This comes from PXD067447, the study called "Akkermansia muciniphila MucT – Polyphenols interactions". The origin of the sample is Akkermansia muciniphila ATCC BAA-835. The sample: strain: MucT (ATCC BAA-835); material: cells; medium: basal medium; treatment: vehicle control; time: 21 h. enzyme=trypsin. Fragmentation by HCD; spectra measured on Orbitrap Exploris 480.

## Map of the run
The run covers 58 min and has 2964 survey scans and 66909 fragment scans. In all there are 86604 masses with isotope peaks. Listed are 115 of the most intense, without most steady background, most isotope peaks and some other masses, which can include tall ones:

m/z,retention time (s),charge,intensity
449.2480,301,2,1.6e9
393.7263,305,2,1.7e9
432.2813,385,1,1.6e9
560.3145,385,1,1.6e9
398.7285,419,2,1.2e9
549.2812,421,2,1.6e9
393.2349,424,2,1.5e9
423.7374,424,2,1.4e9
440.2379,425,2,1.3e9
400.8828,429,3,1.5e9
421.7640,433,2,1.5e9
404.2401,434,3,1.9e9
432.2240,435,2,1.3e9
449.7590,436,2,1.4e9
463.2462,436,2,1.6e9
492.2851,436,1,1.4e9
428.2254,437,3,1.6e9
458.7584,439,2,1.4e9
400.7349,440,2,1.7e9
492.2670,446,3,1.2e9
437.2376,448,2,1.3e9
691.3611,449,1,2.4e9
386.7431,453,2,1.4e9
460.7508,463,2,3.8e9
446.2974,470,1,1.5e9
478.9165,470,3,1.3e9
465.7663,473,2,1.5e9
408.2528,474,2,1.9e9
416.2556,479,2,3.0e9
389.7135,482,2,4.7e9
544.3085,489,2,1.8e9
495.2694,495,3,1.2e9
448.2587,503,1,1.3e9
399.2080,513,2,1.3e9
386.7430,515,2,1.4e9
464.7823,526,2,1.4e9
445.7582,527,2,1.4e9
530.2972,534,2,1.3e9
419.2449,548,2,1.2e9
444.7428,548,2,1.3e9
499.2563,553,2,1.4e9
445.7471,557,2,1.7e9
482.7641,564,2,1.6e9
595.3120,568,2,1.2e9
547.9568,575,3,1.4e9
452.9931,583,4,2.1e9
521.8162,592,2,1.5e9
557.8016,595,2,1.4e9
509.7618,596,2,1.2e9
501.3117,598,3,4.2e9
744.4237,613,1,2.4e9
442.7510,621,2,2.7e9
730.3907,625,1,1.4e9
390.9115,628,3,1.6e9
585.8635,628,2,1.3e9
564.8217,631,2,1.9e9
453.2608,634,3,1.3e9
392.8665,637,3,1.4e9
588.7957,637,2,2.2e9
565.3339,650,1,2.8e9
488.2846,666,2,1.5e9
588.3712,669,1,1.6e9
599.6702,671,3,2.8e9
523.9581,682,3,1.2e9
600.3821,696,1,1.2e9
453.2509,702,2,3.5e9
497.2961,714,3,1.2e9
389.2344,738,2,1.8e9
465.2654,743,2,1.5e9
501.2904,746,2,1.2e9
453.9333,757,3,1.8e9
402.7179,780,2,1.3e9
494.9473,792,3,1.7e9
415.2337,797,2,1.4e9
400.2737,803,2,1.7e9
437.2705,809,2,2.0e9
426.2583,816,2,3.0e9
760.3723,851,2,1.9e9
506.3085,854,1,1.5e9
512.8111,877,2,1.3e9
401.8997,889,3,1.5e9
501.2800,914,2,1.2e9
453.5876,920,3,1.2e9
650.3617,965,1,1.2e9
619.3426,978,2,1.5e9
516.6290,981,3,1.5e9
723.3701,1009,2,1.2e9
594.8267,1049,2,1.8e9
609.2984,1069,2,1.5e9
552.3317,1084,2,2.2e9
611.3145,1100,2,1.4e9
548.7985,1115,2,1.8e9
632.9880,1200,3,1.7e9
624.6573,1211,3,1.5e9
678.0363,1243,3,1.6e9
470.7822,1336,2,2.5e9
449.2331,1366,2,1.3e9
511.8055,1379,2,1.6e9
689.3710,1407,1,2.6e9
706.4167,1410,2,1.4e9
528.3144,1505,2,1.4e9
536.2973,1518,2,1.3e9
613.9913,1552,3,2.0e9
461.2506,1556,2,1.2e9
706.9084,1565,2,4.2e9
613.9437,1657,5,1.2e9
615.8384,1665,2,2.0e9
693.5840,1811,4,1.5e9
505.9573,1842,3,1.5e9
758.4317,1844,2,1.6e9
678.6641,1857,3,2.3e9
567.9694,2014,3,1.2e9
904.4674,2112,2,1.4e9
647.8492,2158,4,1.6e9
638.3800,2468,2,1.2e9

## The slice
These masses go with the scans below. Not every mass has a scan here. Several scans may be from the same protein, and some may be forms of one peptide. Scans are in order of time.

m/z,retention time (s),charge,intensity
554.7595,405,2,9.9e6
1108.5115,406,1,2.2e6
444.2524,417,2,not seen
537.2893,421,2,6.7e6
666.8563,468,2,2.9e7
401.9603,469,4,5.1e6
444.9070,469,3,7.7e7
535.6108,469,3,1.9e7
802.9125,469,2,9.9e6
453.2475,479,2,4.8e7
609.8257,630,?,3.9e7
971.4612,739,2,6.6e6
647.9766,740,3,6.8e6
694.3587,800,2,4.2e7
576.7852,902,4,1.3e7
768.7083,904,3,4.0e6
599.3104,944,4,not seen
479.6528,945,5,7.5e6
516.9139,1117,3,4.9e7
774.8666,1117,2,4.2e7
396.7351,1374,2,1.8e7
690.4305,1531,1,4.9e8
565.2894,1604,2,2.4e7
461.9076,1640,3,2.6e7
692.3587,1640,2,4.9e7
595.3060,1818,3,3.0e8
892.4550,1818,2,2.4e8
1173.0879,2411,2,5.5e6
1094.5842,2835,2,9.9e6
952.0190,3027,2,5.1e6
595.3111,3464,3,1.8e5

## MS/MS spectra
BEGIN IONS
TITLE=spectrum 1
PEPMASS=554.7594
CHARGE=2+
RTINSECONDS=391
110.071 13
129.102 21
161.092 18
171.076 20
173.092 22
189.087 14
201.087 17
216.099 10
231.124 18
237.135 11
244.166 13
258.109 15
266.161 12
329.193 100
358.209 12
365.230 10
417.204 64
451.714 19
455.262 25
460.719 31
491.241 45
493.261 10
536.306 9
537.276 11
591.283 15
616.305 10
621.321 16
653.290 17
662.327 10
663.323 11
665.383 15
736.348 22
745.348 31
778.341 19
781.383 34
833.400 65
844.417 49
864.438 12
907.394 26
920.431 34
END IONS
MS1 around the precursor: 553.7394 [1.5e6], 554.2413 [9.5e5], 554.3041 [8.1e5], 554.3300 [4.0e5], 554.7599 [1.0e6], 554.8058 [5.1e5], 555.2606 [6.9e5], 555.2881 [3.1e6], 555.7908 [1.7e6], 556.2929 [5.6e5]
Leading candidate: TSSPDQTTSGK
Certainty: 99%
Protein: Dihydrolipoyllysine-residue succinyltransferase (Amuc_1692, B2UM66)
Peak labels:
129.10: y1-H2O
161.09: a2
171.08: b2-H2O
189.09: b2
258.11: b3-H2O
417.20: y8^2
451.71: y9-H2O^2
460.72: y9^2
493.26: y5
621.32: y6
736.35: y7
833.40: y8
920.43: y9
Probably co-isolated: KHVEATDPGR (2+), giving b2 266.16, y3 329.19, b3 365.23, y6 616.31, y7 745.35, b7 781.38, y8 844.42

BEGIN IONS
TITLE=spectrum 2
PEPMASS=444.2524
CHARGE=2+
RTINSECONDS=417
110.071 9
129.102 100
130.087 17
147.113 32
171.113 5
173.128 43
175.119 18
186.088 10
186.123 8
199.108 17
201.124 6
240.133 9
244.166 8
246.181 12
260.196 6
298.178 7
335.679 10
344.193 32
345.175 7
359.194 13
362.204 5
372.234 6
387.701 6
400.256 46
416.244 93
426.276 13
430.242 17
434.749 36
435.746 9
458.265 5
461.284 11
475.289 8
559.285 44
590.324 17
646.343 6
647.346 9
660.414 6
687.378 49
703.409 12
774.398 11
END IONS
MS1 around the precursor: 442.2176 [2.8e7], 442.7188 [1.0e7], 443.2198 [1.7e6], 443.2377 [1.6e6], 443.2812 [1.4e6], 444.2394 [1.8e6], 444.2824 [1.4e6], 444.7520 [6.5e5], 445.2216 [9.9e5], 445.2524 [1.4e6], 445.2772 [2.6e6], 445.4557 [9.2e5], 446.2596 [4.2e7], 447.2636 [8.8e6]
Leading candidate: TVKEASPR
Certainty: 99%
Protein: Dihydrolipoyllysine-residue succinyltransferase (Amuc_1692, B2UM66)
Peak labels:
173.13: a2
175.12: y1
201.12: b2
335.68: y6-NH3^2
344.19: y6^2
430.24: y4
435.75: precursor-NH3^2
458.27: b4
559.29: y5
687.38: y6

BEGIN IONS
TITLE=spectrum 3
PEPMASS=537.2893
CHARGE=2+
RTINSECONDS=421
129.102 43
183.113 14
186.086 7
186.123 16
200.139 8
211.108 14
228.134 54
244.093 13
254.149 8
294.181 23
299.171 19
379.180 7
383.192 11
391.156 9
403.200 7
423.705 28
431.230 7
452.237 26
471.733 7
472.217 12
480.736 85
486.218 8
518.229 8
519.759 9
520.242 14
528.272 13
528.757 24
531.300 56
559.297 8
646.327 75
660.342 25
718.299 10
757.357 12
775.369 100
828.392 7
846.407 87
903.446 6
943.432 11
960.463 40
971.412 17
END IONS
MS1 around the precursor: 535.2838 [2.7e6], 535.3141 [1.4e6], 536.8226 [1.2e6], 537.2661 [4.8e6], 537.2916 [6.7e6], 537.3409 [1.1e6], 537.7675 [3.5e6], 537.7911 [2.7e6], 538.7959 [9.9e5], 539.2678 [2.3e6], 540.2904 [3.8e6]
Leading candidate: IGKDTQNAAR
Certainty: 99%
Protein: F0F1-type ATP synthase delta subunit-like protein (Amuc_0509, B2UNX7)
Peak labels:
379.18: y7-H2O^2
431.23: y4
452.24: y8^2
471.73: y9-H2O^2
559.30: y5
660.34: y6
757.36: y7-H2O
775.37: y7
903.45: y8

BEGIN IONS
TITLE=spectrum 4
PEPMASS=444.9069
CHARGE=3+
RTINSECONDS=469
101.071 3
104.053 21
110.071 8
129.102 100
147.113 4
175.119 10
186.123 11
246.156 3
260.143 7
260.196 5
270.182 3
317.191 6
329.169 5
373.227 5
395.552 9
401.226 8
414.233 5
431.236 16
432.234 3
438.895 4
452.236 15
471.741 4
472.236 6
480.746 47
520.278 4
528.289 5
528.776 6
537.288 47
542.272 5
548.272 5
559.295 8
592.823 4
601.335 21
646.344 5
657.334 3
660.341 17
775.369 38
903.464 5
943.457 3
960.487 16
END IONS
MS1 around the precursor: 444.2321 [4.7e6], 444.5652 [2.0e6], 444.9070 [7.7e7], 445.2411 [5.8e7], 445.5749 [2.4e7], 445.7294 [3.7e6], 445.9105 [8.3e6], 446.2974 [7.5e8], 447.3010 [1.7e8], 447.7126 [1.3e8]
Compared with scan 3, the neutral mass is about 259.13 Da heavier. Recurring here: scan 3's y4, y5, y6, y7, y8 and y8^2.
Leading candidate: MKIGKDTQNAAR
Certainty: 99%
Protein: F0F1-type ATP synthase delta subunit-like protein (Amuc_0509, B2UNX7)
Peak labels:
101.07: immonium Q
104.05: immonium M
175.12: y1
186.12: internal GK
246.16: y2
260.14: b2
317.19: y3
373.23: b3
401.23: y11^3
414.23: internal IGKD
431.24: y4
452.24: y8^2
471.74: y9-H2O^2
472.24: y9-NH3^2
480.75: y9^2
528.29: y10-H2O^2
528.78: y10-NH3^2
537.29: y10^2
542.27: y5-NH3
559.30: y5
592.82: y11-NH3^2
601.34: y11^2
660.34: y6
775.37: y7
903.46: y8
943.46: y9-NH3
960.49: y9

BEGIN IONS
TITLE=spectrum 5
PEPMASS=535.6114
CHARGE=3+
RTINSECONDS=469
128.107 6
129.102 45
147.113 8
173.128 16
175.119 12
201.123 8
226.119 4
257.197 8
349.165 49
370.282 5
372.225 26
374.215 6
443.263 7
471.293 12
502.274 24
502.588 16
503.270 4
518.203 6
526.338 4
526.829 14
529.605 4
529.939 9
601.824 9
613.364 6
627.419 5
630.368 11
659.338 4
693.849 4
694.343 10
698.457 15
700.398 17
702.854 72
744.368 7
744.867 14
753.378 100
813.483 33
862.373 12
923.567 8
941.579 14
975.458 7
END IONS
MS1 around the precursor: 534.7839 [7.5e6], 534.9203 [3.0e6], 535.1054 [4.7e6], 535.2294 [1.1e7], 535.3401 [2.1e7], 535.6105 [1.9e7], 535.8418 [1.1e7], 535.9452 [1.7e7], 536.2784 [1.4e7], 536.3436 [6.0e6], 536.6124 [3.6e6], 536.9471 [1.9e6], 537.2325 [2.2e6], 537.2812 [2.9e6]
Leading candidate: VTSDRC(+71.04)ELKQQAR
Certainty: 70%
Protein: Polymer-forming cytoskeletal protein (Amuc_1317, B2URQ6), if the peptide is right
Peak labels:
173.13: a2
175.12: y1
201.12: b2
372.23: y6^2
374.22: y3
502.27: y4
502.59: y12^3
529.61: precursor-H2O^3
529.94: precursor-NH3^3
601.82: y9^2
630.37: y5
659.34: y10^2
693.85: y11-H2O^2
694.34: y11-NH3^2
702.85: y11^2
744.37: y12-H2O^2
744.87: y12-NH3^2
753.38: y12^2
862.37: b7
975.46: b8

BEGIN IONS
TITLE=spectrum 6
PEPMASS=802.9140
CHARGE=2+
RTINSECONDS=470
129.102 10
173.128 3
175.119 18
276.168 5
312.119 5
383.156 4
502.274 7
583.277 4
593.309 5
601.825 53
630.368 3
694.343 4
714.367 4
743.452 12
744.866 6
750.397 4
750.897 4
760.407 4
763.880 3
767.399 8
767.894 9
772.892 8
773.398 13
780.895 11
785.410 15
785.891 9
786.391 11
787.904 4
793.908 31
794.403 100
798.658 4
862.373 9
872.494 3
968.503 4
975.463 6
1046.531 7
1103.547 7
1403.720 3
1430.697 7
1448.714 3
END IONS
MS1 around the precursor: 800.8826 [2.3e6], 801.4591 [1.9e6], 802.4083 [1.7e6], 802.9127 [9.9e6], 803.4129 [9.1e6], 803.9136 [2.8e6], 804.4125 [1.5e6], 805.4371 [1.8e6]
Leading candidate: VTSDRC(+71.04)ELKQQAR
Certainty: 90%
Protein: Polymer-forming cytoskeletal protein (Amuc_1317, B2URQ6)
Peak labels:
173.13: a2
175.12: y1
502.27: y4
593.31: y9-NH3^2
601.83: y9^2
630.37: y5
694.34: y11-NH3^2
743.45: y6
744.87: y12-NH3^2
793.91: precursor-H2O^2
794.40: precursor-NH3^2
862.37: b7
872.49: y7
975.46: b8
1046.53: y8
1103.55: b9
1430.70: b12

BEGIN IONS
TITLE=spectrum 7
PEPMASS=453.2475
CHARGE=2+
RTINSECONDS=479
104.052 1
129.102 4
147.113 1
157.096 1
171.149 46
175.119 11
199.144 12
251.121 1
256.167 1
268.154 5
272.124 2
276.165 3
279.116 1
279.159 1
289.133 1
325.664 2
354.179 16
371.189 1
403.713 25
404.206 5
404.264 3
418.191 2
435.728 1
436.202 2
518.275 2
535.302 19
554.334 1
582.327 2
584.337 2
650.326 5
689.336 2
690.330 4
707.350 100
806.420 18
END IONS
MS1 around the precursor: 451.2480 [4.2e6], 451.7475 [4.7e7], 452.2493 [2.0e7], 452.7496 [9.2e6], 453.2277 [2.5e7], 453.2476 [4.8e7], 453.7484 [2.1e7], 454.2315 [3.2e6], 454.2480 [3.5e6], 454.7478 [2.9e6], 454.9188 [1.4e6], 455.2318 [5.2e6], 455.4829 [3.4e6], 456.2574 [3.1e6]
Leading candidate: VVGDMKTR
Certainty: 99%
Protein: Polymer-forming cytoskeletal protein (Amuc_1317, B2URQ6)
Peak labels:
104.05: immonium M
129.10: internal VG-CO
157.10: internal VG
171.15: a2
175.12: y1
199.14: b2
256.17: b3
268.15: y4^2
272.12: internal VGD
276.17: y2
325.66: y5^2
354.18: y6^2
371.19: b4
403.71: y7^2
404.26: y3
518.28: y4-NH3
535.30: y4
650.33: y5
689.34: y6-H2O
690.33: y6-NH3
707.35: y6
806.42: y7

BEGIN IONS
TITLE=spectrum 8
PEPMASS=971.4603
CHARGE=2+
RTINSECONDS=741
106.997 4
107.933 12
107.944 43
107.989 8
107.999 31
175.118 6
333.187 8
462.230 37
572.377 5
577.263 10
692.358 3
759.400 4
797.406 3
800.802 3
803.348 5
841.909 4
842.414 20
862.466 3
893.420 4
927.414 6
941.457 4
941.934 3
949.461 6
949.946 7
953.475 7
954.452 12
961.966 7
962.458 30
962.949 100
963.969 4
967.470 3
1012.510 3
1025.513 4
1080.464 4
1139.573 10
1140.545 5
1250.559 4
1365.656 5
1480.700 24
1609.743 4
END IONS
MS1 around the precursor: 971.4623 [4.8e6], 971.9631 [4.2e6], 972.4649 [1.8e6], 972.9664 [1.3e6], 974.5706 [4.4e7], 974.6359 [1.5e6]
Leading candidate: RNGGHAVAVYNPEDETGR
Certainty: 99%
Protein: Haloacid dehalogenase-like hydrolase (Amuc_0680, B2UPY2)
Peak labels:
175.12: y1
333.19: y3
462.23: y4
577.26: y5
692.36: b7
803.35: y7
862.47: b9
893.42: y17^2
962.46: precursor-H2O^2
962.95: precursor-NH3^2
1025.51: b10
1080.46: y9
1139.57: b11
1250.56: y11
1365.66: b13
1480.70: b14
1609.74: b15

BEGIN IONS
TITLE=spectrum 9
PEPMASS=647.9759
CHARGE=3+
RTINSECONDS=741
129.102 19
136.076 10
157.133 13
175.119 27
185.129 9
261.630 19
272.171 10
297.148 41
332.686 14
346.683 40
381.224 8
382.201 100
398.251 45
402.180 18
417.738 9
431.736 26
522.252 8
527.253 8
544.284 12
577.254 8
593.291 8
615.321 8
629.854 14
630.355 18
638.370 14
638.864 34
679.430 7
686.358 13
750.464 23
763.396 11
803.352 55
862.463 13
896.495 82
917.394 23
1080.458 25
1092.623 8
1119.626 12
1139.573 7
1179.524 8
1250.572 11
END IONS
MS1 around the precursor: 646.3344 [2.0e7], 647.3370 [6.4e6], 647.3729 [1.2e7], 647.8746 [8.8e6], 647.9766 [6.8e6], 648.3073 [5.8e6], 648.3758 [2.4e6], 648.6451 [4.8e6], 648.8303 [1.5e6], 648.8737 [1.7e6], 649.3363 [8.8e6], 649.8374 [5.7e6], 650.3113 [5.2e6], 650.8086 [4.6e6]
The same neutral mass as scan 8, in a different charge state and at about the same time. Recurring here: that scan's b9, b11, y1, y5, y7, y9 and y11.
Leading candidate: RNGGHAVAVYNPEDETGR
Certainty: 99%
Protein: Haloacid dehalogenase-like hydrolase (Amuc_0680, B2UPY2)
Peak labels:
136.08: immonium Y
175.12: y1
261.63: b5^2
297.15: b6^2
346.68: b7^2
382.20: b8^2
402.18: y7^2
431.74: b9^2
522.25: b5
577.25: y5
593.29: b6
763.40: b8
803.35: y7
862.46: b9
917.39: y8
1080.46: y9
1139.57: b11
1179.52: y10
1250.57: y11
Probably co-isolated: ALGRPIAAPSANR (2+), giving b2 185.13, b4 398.25, y5 544.28, y6 615.32, y7 686.36, b8 750.46, y9 896.50, b12 1119.63

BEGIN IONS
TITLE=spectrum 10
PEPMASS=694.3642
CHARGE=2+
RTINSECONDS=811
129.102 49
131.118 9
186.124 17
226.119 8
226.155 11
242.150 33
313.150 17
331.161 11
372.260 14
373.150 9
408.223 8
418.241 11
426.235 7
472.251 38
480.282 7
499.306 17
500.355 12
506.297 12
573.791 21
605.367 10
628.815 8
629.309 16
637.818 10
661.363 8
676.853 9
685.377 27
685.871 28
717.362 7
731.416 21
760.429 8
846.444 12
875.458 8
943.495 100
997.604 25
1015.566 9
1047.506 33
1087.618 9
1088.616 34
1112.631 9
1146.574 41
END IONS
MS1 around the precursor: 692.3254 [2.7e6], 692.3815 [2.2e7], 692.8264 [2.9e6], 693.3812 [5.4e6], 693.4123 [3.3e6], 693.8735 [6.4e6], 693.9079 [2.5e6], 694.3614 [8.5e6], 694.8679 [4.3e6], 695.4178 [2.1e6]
Leading candidate: IQVGDDVKDGSVR
Certainty: 99%
Protein: F0F1-type ATP synthase delta subunit-like protein (Amuc_0509, B2UNX7)
Peak labels:
242.15: b2
418.24: y4
573.79: y11^2
628.82: y12-H2O^2
629.31: y12-NH3^2
637.82: y12^2
661.36: y6
760.43: y7
875.46: y8
1047.51: y10
1146.57: y11

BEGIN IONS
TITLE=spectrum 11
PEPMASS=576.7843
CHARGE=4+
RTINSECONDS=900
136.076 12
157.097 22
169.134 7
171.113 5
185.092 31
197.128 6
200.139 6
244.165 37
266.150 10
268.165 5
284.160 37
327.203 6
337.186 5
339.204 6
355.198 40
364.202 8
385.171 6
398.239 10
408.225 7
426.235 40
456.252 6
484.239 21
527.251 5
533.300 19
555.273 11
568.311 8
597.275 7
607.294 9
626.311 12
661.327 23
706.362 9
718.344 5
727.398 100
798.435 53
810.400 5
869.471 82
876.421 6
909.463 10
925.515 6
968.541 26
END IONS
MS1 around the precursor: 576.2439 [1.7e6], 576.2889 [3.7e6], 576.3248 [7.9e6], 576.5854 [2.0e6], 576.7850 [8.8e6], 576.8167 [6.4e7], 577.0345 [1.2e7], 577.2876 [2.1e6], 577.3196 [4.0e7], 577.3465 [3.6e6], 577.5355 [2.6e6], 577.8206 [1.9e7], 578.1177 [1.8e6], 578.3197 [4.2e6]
Leading candidate: NGGHAVAVYNPEDETGRSFRK
Certainty: 60%
Protein: Haloacid dehalogenase-like hydrolase (Amuc_0680, B2UPY2), if the peptide is right
Peak labels:
136.08: immonium Y
607.29: b7
661.33: y11^2
706.36: b8
718.34: y12^2
876.42: y15-NH3^2
Probably co-isolated: SPVAAPESAVPK (2+), giving b2 185.09, y2 244.17, b3 284.16, b4 355.20, b5 426.24, y7 727.40, y8 798.44, b9 810.40, y9 869.47, b10 909.46, y10 968.54

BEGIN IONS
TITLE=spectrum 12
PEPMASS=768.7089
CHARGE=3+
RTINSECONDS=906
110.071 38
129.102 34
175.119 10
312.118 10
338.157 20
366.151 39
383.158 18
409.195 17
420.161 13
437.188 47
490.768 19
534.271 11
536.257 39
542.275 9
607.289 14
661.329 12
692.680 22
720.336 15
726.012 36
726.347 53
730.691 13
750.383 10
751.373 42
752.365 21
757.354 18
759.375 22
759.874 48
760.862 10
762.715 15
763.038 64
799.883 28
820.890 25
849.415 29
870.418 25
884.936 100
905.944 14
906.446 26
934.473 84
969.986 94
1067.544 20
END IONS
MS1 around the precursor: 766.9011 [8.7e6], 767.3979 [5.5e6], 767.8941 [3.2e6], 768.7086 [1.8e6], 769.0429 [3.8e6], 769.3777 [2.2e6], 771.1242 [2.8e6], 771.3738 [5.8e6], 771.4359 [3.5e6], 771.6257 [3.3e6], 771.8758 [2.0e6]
Leading candidate: NGGHAVAVYNPEDETGRSFRK
Certainty: 90%
Protein: Haloacid dehalogenase-like hydrolase (Amuc_0680, B2UPY2)
Peak labels:
110.07: immonium H
129.10: y1-H2O
338.16: a4
366.15: b4
409.20: a5
420.16: b5-NH3
437.19: b5
490.77: y8^2
536.26: b6
607.29: b7
661.33: y11^2
692.68: y18^3
730.69: y20^3
762.72: precursor-H2O^3
763.04: precursor-NH3^3
799.88: y13^2
849.42: y14^2
884.94: y15^2
934.47: y16^2
969.99: y17^2

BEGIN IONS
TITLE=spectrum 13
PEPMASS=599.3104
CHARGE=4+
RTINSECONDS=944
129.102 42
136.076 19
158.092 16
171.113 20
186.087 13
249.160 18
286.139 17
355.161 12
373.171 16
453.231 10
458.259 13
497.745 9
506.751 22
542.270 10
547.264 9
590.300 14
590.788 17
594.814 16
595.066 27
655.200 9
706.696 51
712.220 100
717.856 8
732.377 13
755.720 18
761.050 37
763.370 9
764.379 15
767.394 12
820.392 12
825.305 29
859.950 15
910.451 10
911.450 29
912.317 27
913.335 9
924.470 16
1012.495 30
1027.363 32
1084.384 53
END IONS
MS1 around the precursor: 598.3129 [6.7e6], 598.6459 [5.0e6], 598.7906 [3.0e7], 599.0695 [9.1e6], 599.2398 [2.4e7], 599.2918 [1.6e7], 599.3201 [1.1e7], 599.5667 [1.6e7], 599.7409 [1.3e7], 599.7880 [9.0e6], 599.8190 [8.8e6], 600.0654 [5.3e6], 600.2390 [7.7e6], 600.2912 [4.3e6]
Leading candidate: IYGNVEGKVTSDRCELKQQAR
Certainty: 90%
Protein: Polymer-forming cytoskeletal protein (Amuc_1317, B2URQ6)
Peak labels:
136.08: immonium Y
158.09: y1-NH3
249.16: a2
286.14: internal VEG
594.81: precursor-H2O^4
595.07: precursor-H2O^4 13C
706.70: y19^3
717.86: y12^2
761.05: y20^3
767.39: y13^2
859.95: y15^2
924.47: y16^2

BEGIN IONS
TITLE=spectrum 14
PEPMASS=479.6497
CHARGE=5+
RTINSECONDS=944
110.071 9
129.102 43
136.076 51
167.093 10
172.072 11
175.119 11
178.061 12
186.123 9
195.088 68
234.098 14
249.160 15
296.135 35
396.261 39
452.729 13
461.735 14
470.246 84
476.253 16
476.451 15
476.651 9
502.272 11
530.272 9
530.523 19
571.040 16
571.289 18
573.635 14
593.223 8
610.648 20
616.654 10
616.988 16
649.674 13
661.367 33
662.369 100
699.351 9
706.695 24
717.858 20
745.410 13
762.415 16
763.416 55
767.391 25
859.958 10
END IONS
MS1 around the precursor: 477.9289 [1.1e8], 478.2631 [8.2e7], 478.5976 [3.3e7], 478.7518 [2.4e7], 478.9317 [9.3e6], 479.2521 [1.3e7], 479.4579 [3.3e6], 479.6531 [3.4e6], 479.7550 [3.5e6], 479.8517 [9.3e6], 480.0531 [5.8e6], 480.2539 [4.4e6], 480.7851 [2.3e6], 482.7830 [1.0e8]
The same neutral mass as scan 13, at another charge and at about the same time. Shared peaks include scan 13's y12^2, y13^2, y15^2 and y19^3.
Leading candidate: IYGNVEGKVTSDRCELKQQAR
Certainty: 90%
Protein: Polymer-forming cytoskeletal protein (Amuc_1317, B2URQ6)
Peak labels:
136.08: immonium Y
175.12: y1
249.16: a2
502.27: y4
573.64: y15^3
616.65: y16^3
616.99: y16^3 13C
649.67: y17^3
706.70: y19^3
717.86: y12^2
767.39: y13^2
859.96: y15^2

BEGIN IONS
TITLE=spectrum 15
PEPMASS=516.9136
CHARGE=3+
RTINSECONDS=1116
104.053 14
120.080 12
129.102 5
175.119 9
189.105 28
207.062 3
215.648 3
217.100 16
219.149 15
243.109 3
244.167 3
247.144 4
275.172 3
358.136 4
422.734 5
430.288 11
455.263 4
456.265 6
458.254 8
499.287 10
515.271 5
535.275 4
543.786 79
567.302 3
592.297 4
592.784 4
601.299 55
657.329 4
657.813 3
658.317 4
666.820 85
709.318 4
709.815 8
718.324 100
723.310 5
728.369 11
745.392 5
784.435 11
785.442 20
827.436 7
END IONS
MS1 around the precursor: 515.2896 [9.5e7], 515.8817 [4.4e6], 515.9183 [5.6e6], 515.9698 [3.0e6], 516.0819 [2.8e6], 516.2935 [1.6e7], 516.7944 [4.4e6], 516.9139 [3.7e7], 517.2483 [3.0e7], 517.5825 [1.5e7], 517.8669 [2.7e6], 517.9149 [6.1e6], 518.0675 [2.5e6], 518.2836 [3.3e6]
Leading candidate: LCMDGNAVAEDRVR
Certainty: 99%
Protein: F0F1-type ATP synthase delta subunit-like protein (Amuc_0509, B2UNX7)
Peak labels:
104.05: immonium M
175.12: y1
189.11: a2
215.65: y3^2
217.10: b2
243.11: internal GNA
358.14: internal DGNA
422.73: y7^2
430.29: y3
458.25: y8^2
515.27: y9^2
535.28: y10-NH3^2
543.79: y10^2
592.30: y11-H2O^2
592.78: y11-NH3^2
601.30: y11^2
657.33: y5-NH3
657.81: y12-H2O^2
658.32: y12-H2O^2 13C
666.82: y12^2
709.32: y13-H2O^2
709.82: y13-NH3^2
718.32: y13^2
728.37: y6-NH3
745.39: y6
827.44: y7-NH3

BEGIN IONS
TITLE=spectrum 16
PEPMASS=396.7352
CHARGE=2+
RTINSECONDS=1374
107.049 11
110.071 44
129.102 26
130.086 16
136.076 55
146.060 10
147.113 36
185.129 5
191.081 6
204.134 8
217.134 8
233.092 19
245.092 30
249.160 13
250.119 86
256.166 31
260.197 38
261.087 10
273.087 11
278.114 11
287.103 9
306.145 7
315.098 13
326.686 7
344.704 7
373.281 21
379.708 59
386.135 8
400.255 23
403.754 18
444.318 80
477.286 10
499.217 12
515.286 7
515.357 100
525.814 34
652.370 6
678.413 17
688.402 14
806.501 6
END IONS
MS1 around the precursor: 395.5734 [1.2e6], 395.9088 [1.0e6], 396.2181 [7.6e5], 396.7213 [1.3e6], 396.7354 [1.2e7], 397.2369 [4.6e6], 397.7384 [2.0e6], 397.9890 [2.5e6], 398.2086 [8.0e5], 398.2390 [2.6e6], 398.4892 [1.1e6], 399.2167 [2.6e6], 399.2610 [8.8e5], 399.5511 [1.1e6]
Leading candidate: NYAALLK
Certainty: 99%
Protein: F0F1-type ATP synthase delta subunit-like protein (Amuc_0509, B2UNX7)
Peak labels:
129.10: y1-H2O
130.09: y1-NH3
136.08: immonium Y
147.11: y1
185.13: internal AL
250.12: a2
256.17: internal AAL
260.20: y2
261.09: b2-NH3
278.11: b2
306.15: internal YAA
373.28: y3
444.32: y4
515.36: y5
678.41: y6

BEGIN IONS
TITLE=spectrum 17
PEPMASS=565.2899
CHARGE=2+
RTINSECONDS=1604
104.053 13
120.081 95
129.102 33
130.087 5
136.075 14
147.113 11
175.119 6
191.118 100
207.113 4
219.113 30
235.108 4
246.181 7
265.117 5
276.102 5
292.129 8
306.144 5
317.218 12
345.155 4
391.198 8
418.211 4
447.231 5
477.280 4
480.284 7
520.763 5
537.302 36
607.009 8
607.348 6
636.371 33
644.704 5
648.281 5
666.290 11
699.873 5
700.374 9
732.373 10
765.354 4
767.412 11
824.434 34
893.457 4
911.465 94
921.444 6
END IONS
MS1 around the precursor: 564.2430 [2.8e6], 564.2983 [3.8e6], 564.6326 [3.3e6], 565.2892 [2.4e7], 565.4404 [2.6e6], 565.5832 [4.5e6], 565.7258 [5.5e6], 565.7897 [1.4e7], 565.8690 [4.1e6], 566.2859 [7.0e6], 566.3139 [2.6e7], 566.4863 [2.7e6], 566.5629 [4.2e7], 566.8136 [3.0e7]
Leading candidate: AFSGMVGYAVK
Certainty: 99%
Protein: F0F1-type ATP synthase delta subunit-like protein (Amuc_0509, B2UNX7)
Peak labels:
104.05: immonium M
120.08: immonium F
129.10: y1-H2O
130.09: y1-NH3
136.08: immonium Y
147.11: y1
191.12: a2
207.11: internal FS-CO
219.11: b2
235.11: internal FS
246.18: y2
276.10: internal SGM
292.13: internal FSG
306.14: b3
317.22: y3
345.16: b4-H2O
391.20: internal VGYA
447.23: y9-H2O^2
480.28: y4
520.76: y10-H2O^2
537.30: y5
636.37: y6
767.41: y7
824.43: y8
893.46: y9-H2O
911.47: y9

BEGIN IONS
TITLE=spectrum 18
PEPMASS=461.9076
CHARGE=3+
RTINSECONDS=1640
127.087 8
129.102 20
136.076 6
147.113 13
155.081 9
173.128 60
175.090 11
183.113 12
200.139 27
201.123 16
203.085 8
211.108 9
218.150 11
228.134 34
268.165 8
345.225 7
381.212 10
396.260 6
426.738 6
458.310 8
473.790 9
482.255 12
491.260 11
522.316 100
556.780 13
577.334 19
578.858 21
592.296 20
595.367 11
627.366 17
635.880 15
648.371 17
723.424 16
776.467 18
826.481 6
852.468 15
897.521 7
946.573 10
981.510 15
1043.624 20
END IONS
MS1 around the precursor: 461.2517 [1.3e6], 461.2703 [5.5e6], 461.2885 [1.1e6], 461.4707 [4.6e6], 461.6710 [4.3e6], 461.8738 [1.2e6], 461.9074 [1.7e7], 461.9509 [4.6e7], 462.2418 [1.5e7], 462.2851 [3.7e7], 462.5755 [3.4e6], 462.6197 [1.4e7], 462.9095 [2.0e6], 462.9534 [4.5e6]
Leading candidate: SLAMEEGAHLLGR
Certainty: 99%
Protein: Polymer-forming cytoskeletal protein (Amuc_1317, B2URQ6)
Peak labels:
173.13: a2
183.11: b2-H2O
201.12: b2
345.23: y3
426.74: y8^2
458.31: y4
482.26: y9-H2O^2
491.26: y9^2
556.78: y10^2
592.30: y11^2
595.37: y5
723.42: y7
852.47: y8
981.51: y9
Probably co-isolated: LNLPGIKAPVYAK (3+), giving y1 147.11, y2 218.15, b2 228.13, y3 381.21, y5 577.33, y6 648.37, y7 776.47, y9 946.57, y10 1043.62

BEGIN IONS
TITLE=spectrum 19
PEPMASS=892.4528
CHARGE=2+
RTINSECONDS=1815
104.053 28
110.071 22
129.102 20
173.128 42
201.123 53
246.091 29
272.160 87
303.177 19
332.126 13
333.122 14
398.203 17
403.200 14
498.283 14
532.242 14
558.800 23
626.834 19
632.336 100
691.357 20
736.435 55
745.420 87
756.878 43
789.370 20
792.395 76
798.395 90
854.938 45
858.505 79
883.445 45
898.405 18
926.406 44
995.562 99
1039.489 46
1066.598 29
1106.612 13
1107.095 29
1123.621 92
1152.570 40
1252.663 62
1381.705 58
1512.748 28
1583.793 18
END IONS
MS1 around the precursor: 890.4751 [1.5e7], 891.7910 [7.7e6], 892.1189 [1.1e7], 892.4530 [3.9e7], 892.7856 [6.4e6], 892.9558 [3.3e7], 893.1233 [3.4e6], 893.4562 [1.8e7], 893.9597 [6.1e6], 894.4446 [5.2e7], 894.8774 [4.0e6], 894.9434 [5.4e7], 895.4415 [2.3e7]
Compared with scan 18, this peptide measures about 400.19 Da heavier. The peaks in common include that scan's b2. Shifted by that mass: scan 18's y3 to 745.42 (y7 here), y4 to 858.51 (y8 here), y5 to 995.56 (y9 here), y7 to 1123.62 (y11 here), y8 to 1252.66 (y12 here).
Leading candidate: SLAMEEGAHLLGRTEIG
Certainty: 99%
Protein: Polymer-forming cytoskeletal protein (Amuc_1317, B2URQ6)
Peak labels:
104.05: immonium M
110.07: immonium H
173.13: a2
201.12: b2
272.16: b3
332.13: internal AME
403.20: b4
498.28: y9^2
532.24: b5
626.83: y12^2
632.34: y6
691.36: y13^2
745.42: y7
756.88: y14^2
792.40: y15^2
798.40: b15^2
854.94: b16^2
858.51: y8
883.45: precursor-H2O^2
898.41: a9
926.41: b9
995.56: y9
1039.49: b10
1066.60: y10
1123.62: y11
1152.57: b11
1252.66: y12
1381.71: y13
1512.75: y14
1583.79: y15

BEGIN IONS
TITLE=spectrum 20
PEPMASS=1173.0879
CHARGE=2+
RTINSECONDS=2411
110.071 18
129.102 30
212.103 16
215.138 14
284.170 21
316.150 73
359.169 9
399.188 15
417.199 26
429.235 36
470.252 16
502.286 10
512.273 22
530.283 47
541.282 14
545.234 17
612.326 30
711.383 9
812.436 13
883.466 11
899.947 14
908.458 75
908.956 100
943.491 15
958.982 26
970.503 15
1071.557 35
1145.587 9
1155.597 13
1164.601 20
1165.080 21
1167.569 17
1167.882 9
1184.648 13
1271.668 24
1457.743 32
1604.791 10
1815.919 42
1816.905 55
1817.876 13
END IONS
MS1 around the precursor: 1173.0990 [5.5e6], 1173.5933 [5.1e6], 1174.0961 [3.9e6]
Leading candidate: SDILTPNFGESITSATVAAWHK
Certainty: 99%
Protein: Dihydrolipoyllysine-residue succinyltransferase (Amuc_1692, B2UM66)
Peak labels:
110.07: immonium H
129.10: y1-H2O
212.10: internal PN
215.14: internal LT
284.17: y2
316.15: b3
359.17: internal PNF
429.24: b4
470.25: y3
502.29: a5
512.27: b5-H2O
530.28: b5
541.28: y4
545.23: internal PNFGE
612.33: y5
711.38: y6
812.44: y7
883.47: y8
899.95: y17-NH3^2
908.46: y17^2
908.96: y17^2 13C
958.98: y18^2
970.50: y9
1071.56: y10
1164.60: precursor-NH3^2
1184.65: y11
1271.67: y12
1457.74: y14
1604.79: y15
1815.92: y17

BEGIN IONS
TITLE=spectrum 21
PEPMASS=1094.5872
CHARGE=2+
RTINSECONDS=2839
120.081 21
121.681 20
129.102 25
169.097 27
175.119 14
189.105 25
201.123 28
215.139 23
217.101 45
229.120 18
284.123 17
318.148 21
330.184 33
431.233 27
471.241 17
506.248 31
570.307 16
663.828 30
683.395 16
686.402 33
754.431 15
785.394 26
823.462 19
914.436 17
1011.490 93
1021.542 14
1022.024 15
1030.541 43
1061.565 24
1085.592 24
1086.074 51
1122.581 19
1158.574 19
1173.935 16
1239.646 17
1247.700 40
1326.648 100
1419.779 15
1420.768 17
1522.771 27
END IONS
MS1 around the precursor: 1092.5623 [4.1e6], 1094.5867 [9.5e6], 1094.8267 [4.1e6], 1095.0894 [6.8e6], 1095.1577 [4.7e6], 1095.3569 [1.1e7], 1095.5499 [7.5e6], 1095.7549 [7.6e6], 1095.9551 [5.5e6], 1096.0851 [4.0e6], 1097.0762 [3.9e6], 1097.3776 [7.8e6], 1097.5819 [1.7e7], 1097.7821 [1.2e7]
Leading candidate: CVLIIGNAGFSSLGRAEEVPR
Certainty: 60%
Alternatives: ALSNAYLIHRVSRAEVGGM(+15.99)K [15%]
Different peptides fit this precursor.
Protein: ComEC/Rec2-related protein domain-containing protein (CXU22_09265, A0A2N8HAE9), if the peptide is right
Peak labels (first sequence):
120.08: immonium F
175.12: y1
823.46: b9-H2O
1085.59: precursor-H2O^2
1086.07: precursor-NH3^2

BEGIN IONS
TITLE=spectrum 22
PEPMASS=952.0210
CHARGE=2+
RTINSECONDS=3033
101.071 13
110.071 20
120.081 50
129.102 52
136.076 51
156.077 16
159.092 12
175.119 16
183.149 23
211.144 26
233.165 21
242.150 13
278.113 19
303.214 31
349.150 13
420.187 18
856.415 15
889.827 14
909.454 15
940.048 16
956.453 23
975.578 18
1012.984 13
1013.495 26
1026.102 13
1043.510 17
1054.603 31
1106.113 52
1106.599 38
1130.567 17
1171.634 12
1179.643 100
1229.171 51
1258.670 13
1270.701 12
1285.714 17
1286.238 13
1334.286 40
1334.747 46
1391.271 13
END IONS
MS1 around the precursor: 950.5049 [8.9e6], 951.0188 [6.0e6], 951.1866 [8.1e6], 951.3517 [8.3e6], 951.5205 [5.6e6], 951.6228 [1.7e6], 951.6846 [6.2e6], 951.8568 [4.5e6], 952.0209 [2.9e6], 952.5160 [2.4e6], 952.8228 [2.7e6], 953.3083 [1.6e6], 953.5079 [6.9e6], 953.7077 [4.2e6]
Leading candidate: NYAALLKAFSGMVGYAVK
Certainty: 40%
Alternatives: KEYEDTIRVPLLEAAR [15%]
Different peptides fit this precursor.
Protein: F0F1-type ATP synthase delta subunit-like protein (Amuc_0509, B2UNX7), if the peptide is right
Peak labels (first sequence):
120.08: immonium F
129.10: y1-H2O
136.08: immonium Y
278.11: b2
349.15: b3
420.19: b4

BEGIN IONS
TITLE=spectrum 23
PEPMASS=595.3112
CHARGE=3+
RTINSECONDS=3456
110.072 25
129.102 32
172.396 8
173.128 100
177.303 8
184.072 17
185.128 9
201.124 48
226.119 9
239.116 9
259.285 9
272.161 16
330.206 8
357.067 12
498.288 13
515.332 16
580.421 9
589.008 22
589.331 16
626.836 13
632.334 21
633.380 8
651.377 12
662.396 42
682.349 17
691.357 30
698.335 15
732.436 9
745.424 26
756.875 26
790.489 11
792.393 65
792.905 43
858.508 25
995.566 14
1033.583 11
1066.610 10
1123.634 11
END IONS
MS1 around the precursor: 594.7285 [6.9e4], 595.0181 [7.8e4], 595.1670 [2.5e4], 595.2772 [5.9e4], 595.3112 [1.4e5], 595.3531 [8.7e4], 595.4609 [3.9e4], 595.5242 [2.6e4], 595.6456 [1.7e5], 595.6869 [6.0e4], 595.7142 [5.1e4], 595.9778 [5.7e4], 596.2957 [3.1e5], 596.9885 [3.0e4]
Same neutral mass as scan 19, in a different charge state, but 27 min later. Shared peaks include that scan's y9, y9^2, y10, y11, y12^2, y13^2, y14^2 and y15^2.
Leading candidate: SLAMEEGAHLLGRTEIG
Certainty: 90%
Protein: Polymer-forming cytoskeletal protein (Amuc_1317, B2URQ6)
Peak labels:
110.07: immonium H
173.13: a2
185.13: internal LA
201.12: b2
272.16: b3
498.29: y9^2
626.84: y12^2
632.33: y6
682.35: y13-H2O^2
691.36: y13^2
745.42: y7
756.88: y14^2
792.39: y15^2
858.51: y8
995.57: y9
1066.61: y10
1123.63: y11

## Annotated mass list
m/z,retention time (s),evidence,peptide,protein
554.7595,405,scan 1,TSSPDQTTSGK,Dihydrolipoyllysine-residue succinyltransferase (B2UM66)
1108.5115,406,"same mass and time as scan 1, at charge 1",TSSPDQTTSGK,Dihydrolipoyllysine-residue succinyltransferase (B2UM66)
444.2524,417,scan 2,TVKEASPR,Dihydrolipoyllysine-residue succinyltransferase (B2UM66)
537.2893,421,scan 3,IGKDTQNAAR,F0F1-type ATP synthase delta subunit-like protein (B2UNX7)
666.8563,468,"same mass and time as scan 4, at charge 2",MKIGKDTQNAAR,F0F1-type ATP synthase delta subunit-like protein (B2UNX7)
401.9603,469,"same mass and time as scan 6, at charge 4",VTSDRC(+71.04)ELKQQAR,Polymer-forming cytoskeletal protein (B2URQ6)
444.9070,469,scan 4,MKIGKDTQNAAR,F0F1-type ATP synthase delta subunit-like protein (B2UNX7)
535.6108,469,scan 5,VTSDRC(+71.04)ELKQQAR (uncertain),"Polymer-forming cytoskeletal protein (B2URQ6), if the peptide is right"
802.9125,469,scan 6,VTSDRC(+71.04)ELKQQAR,Polymer-forming cytoskeletal protein (B2URQ6)
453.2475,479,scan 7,VVGDMKTR,Polymer-forming cytoskeletal protein (B2URQ6)
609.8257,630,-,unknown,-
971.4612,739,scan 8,RNGGHAVAVYNPEDETGR,Haloacid dehalogenase-like hydrolase (B2UPY2)
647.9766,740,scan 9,RNGGHAVAVYNPEDETGR,Haloacid dehalogenase-like hydrolase (B2UPY2)
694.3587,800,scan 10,IQVGDDVKDGSVR,F0F1-type ATP synthase delta subunit-like protein (B2UNX7)
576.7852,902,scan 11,NGGHAVAVYNPEDETGRSFRK (uncertain),"Haloacid dehalogenase-like hydrolase (B2UPY2), if the peptide is right"
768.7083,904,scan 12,NGGHAVAVYNPEDETGRSFRK,Haloacid dehalogenase-like hydrolase (B2UPY2)
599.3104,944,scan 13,IYGNVEGKVTSDRCELKQQAR,Polymer-forming cytoskeletal protein (B2URQ6)
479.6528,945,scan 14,IYGNVEGKVTSDRCELKQQAR,Polymer-forming cytoskeletal protein (B2URQ6)
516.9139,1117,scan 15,LCMDGNAVAEDRVR,F0F1-type ATP synthase delta subunit-like protein (B2UNX7)
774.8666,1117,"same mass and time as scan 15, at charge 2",LCMDGNAVAEDRVR,F0F1-type ATP synthase delta subunit-like protein (B2UNX7)
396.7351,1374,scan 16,NYAALLK,F0F1-type ATP synthase delta subunit-like protein (B2UNX7)
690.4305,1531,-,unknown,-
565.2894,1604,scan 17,AFSGMVGYAVK,F0F1-type ATP synthase delta subunit-like protein (B2UNX7)
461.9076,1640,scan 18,SLAMEEGAHLLGR,Polymer-forming cytoskeletal protein (B2URQ6)
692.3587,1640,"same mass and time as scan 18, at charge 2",SLAMEEGAHLLGR,Polymer-forming cytoskeletal protein (B2URQ6)
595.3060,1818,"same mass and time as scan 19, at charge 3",SLAMEEGAHLLGRTEIG,Polymer-forming cytoskeletal protein (B2URQ6)
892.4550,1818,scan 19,SLAMEEGAHLLGRTEIG,Polymer-forming cytoskeletal protein (B2URQ6)
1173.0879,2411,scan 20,SDILTPNFGESITSATVAAWHK,Dihydrolipoyllysine-residue succinyltransferase (B2UM66)
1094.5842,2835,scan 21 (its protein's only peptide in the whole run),CVLIIGNAGFSSLGRAEEVPR (uncertain),"ComEC/Rec2-related protein domain-containing protein (A0A2N8HAE9), if the peptide is right (rests on one peptide)"
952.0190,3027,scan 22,NYAALLKAFSGMVGYAVK (only a guess),"F0F1-type ATP synthase delta subunit-like protein (B2UNX7), if the peptide is right"
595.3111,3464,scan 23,SLAMEEGAHLLGRTEIG,Polymer-forming cytoskeletal protein (B2URQ6)

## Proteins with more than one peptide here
- Scans 1, 2 and 20: 3 peptides of Dihydrolipoyllysine-residue succinyltransferase (Amuc_1692, B2UM66). These scans cover residues 2-23, 115-125 and 129-136 of its 363 residues.
- Scans 3, 4, 10, 15, 16 and 17: 6 peptides of F0F1-type ATP synthase delta subunit-like protein (Amuc_0509, B2UNX7). These scans cover residues 1-12, 17-30, 43-60 and 108-120 of its 135 residues. Scan 22 may belong here too.
- Scans 6, 7, 13, 14, 18, 19 and 23: 5 peptides of Polymer-forming cytoskeletal protein (Amuc_1317, B2URQ6). These scans cover residues 61-106 of its 106 residues. Scan 5 may belong here too.
- Scans 8, 9 and 12: 2 peptides of Haloacid dehalogenase-like hydrolase (Amuc_0680, B2UPY2). These scans cover residues 213-234 of its 294 residues. Scan 11 may belong here too.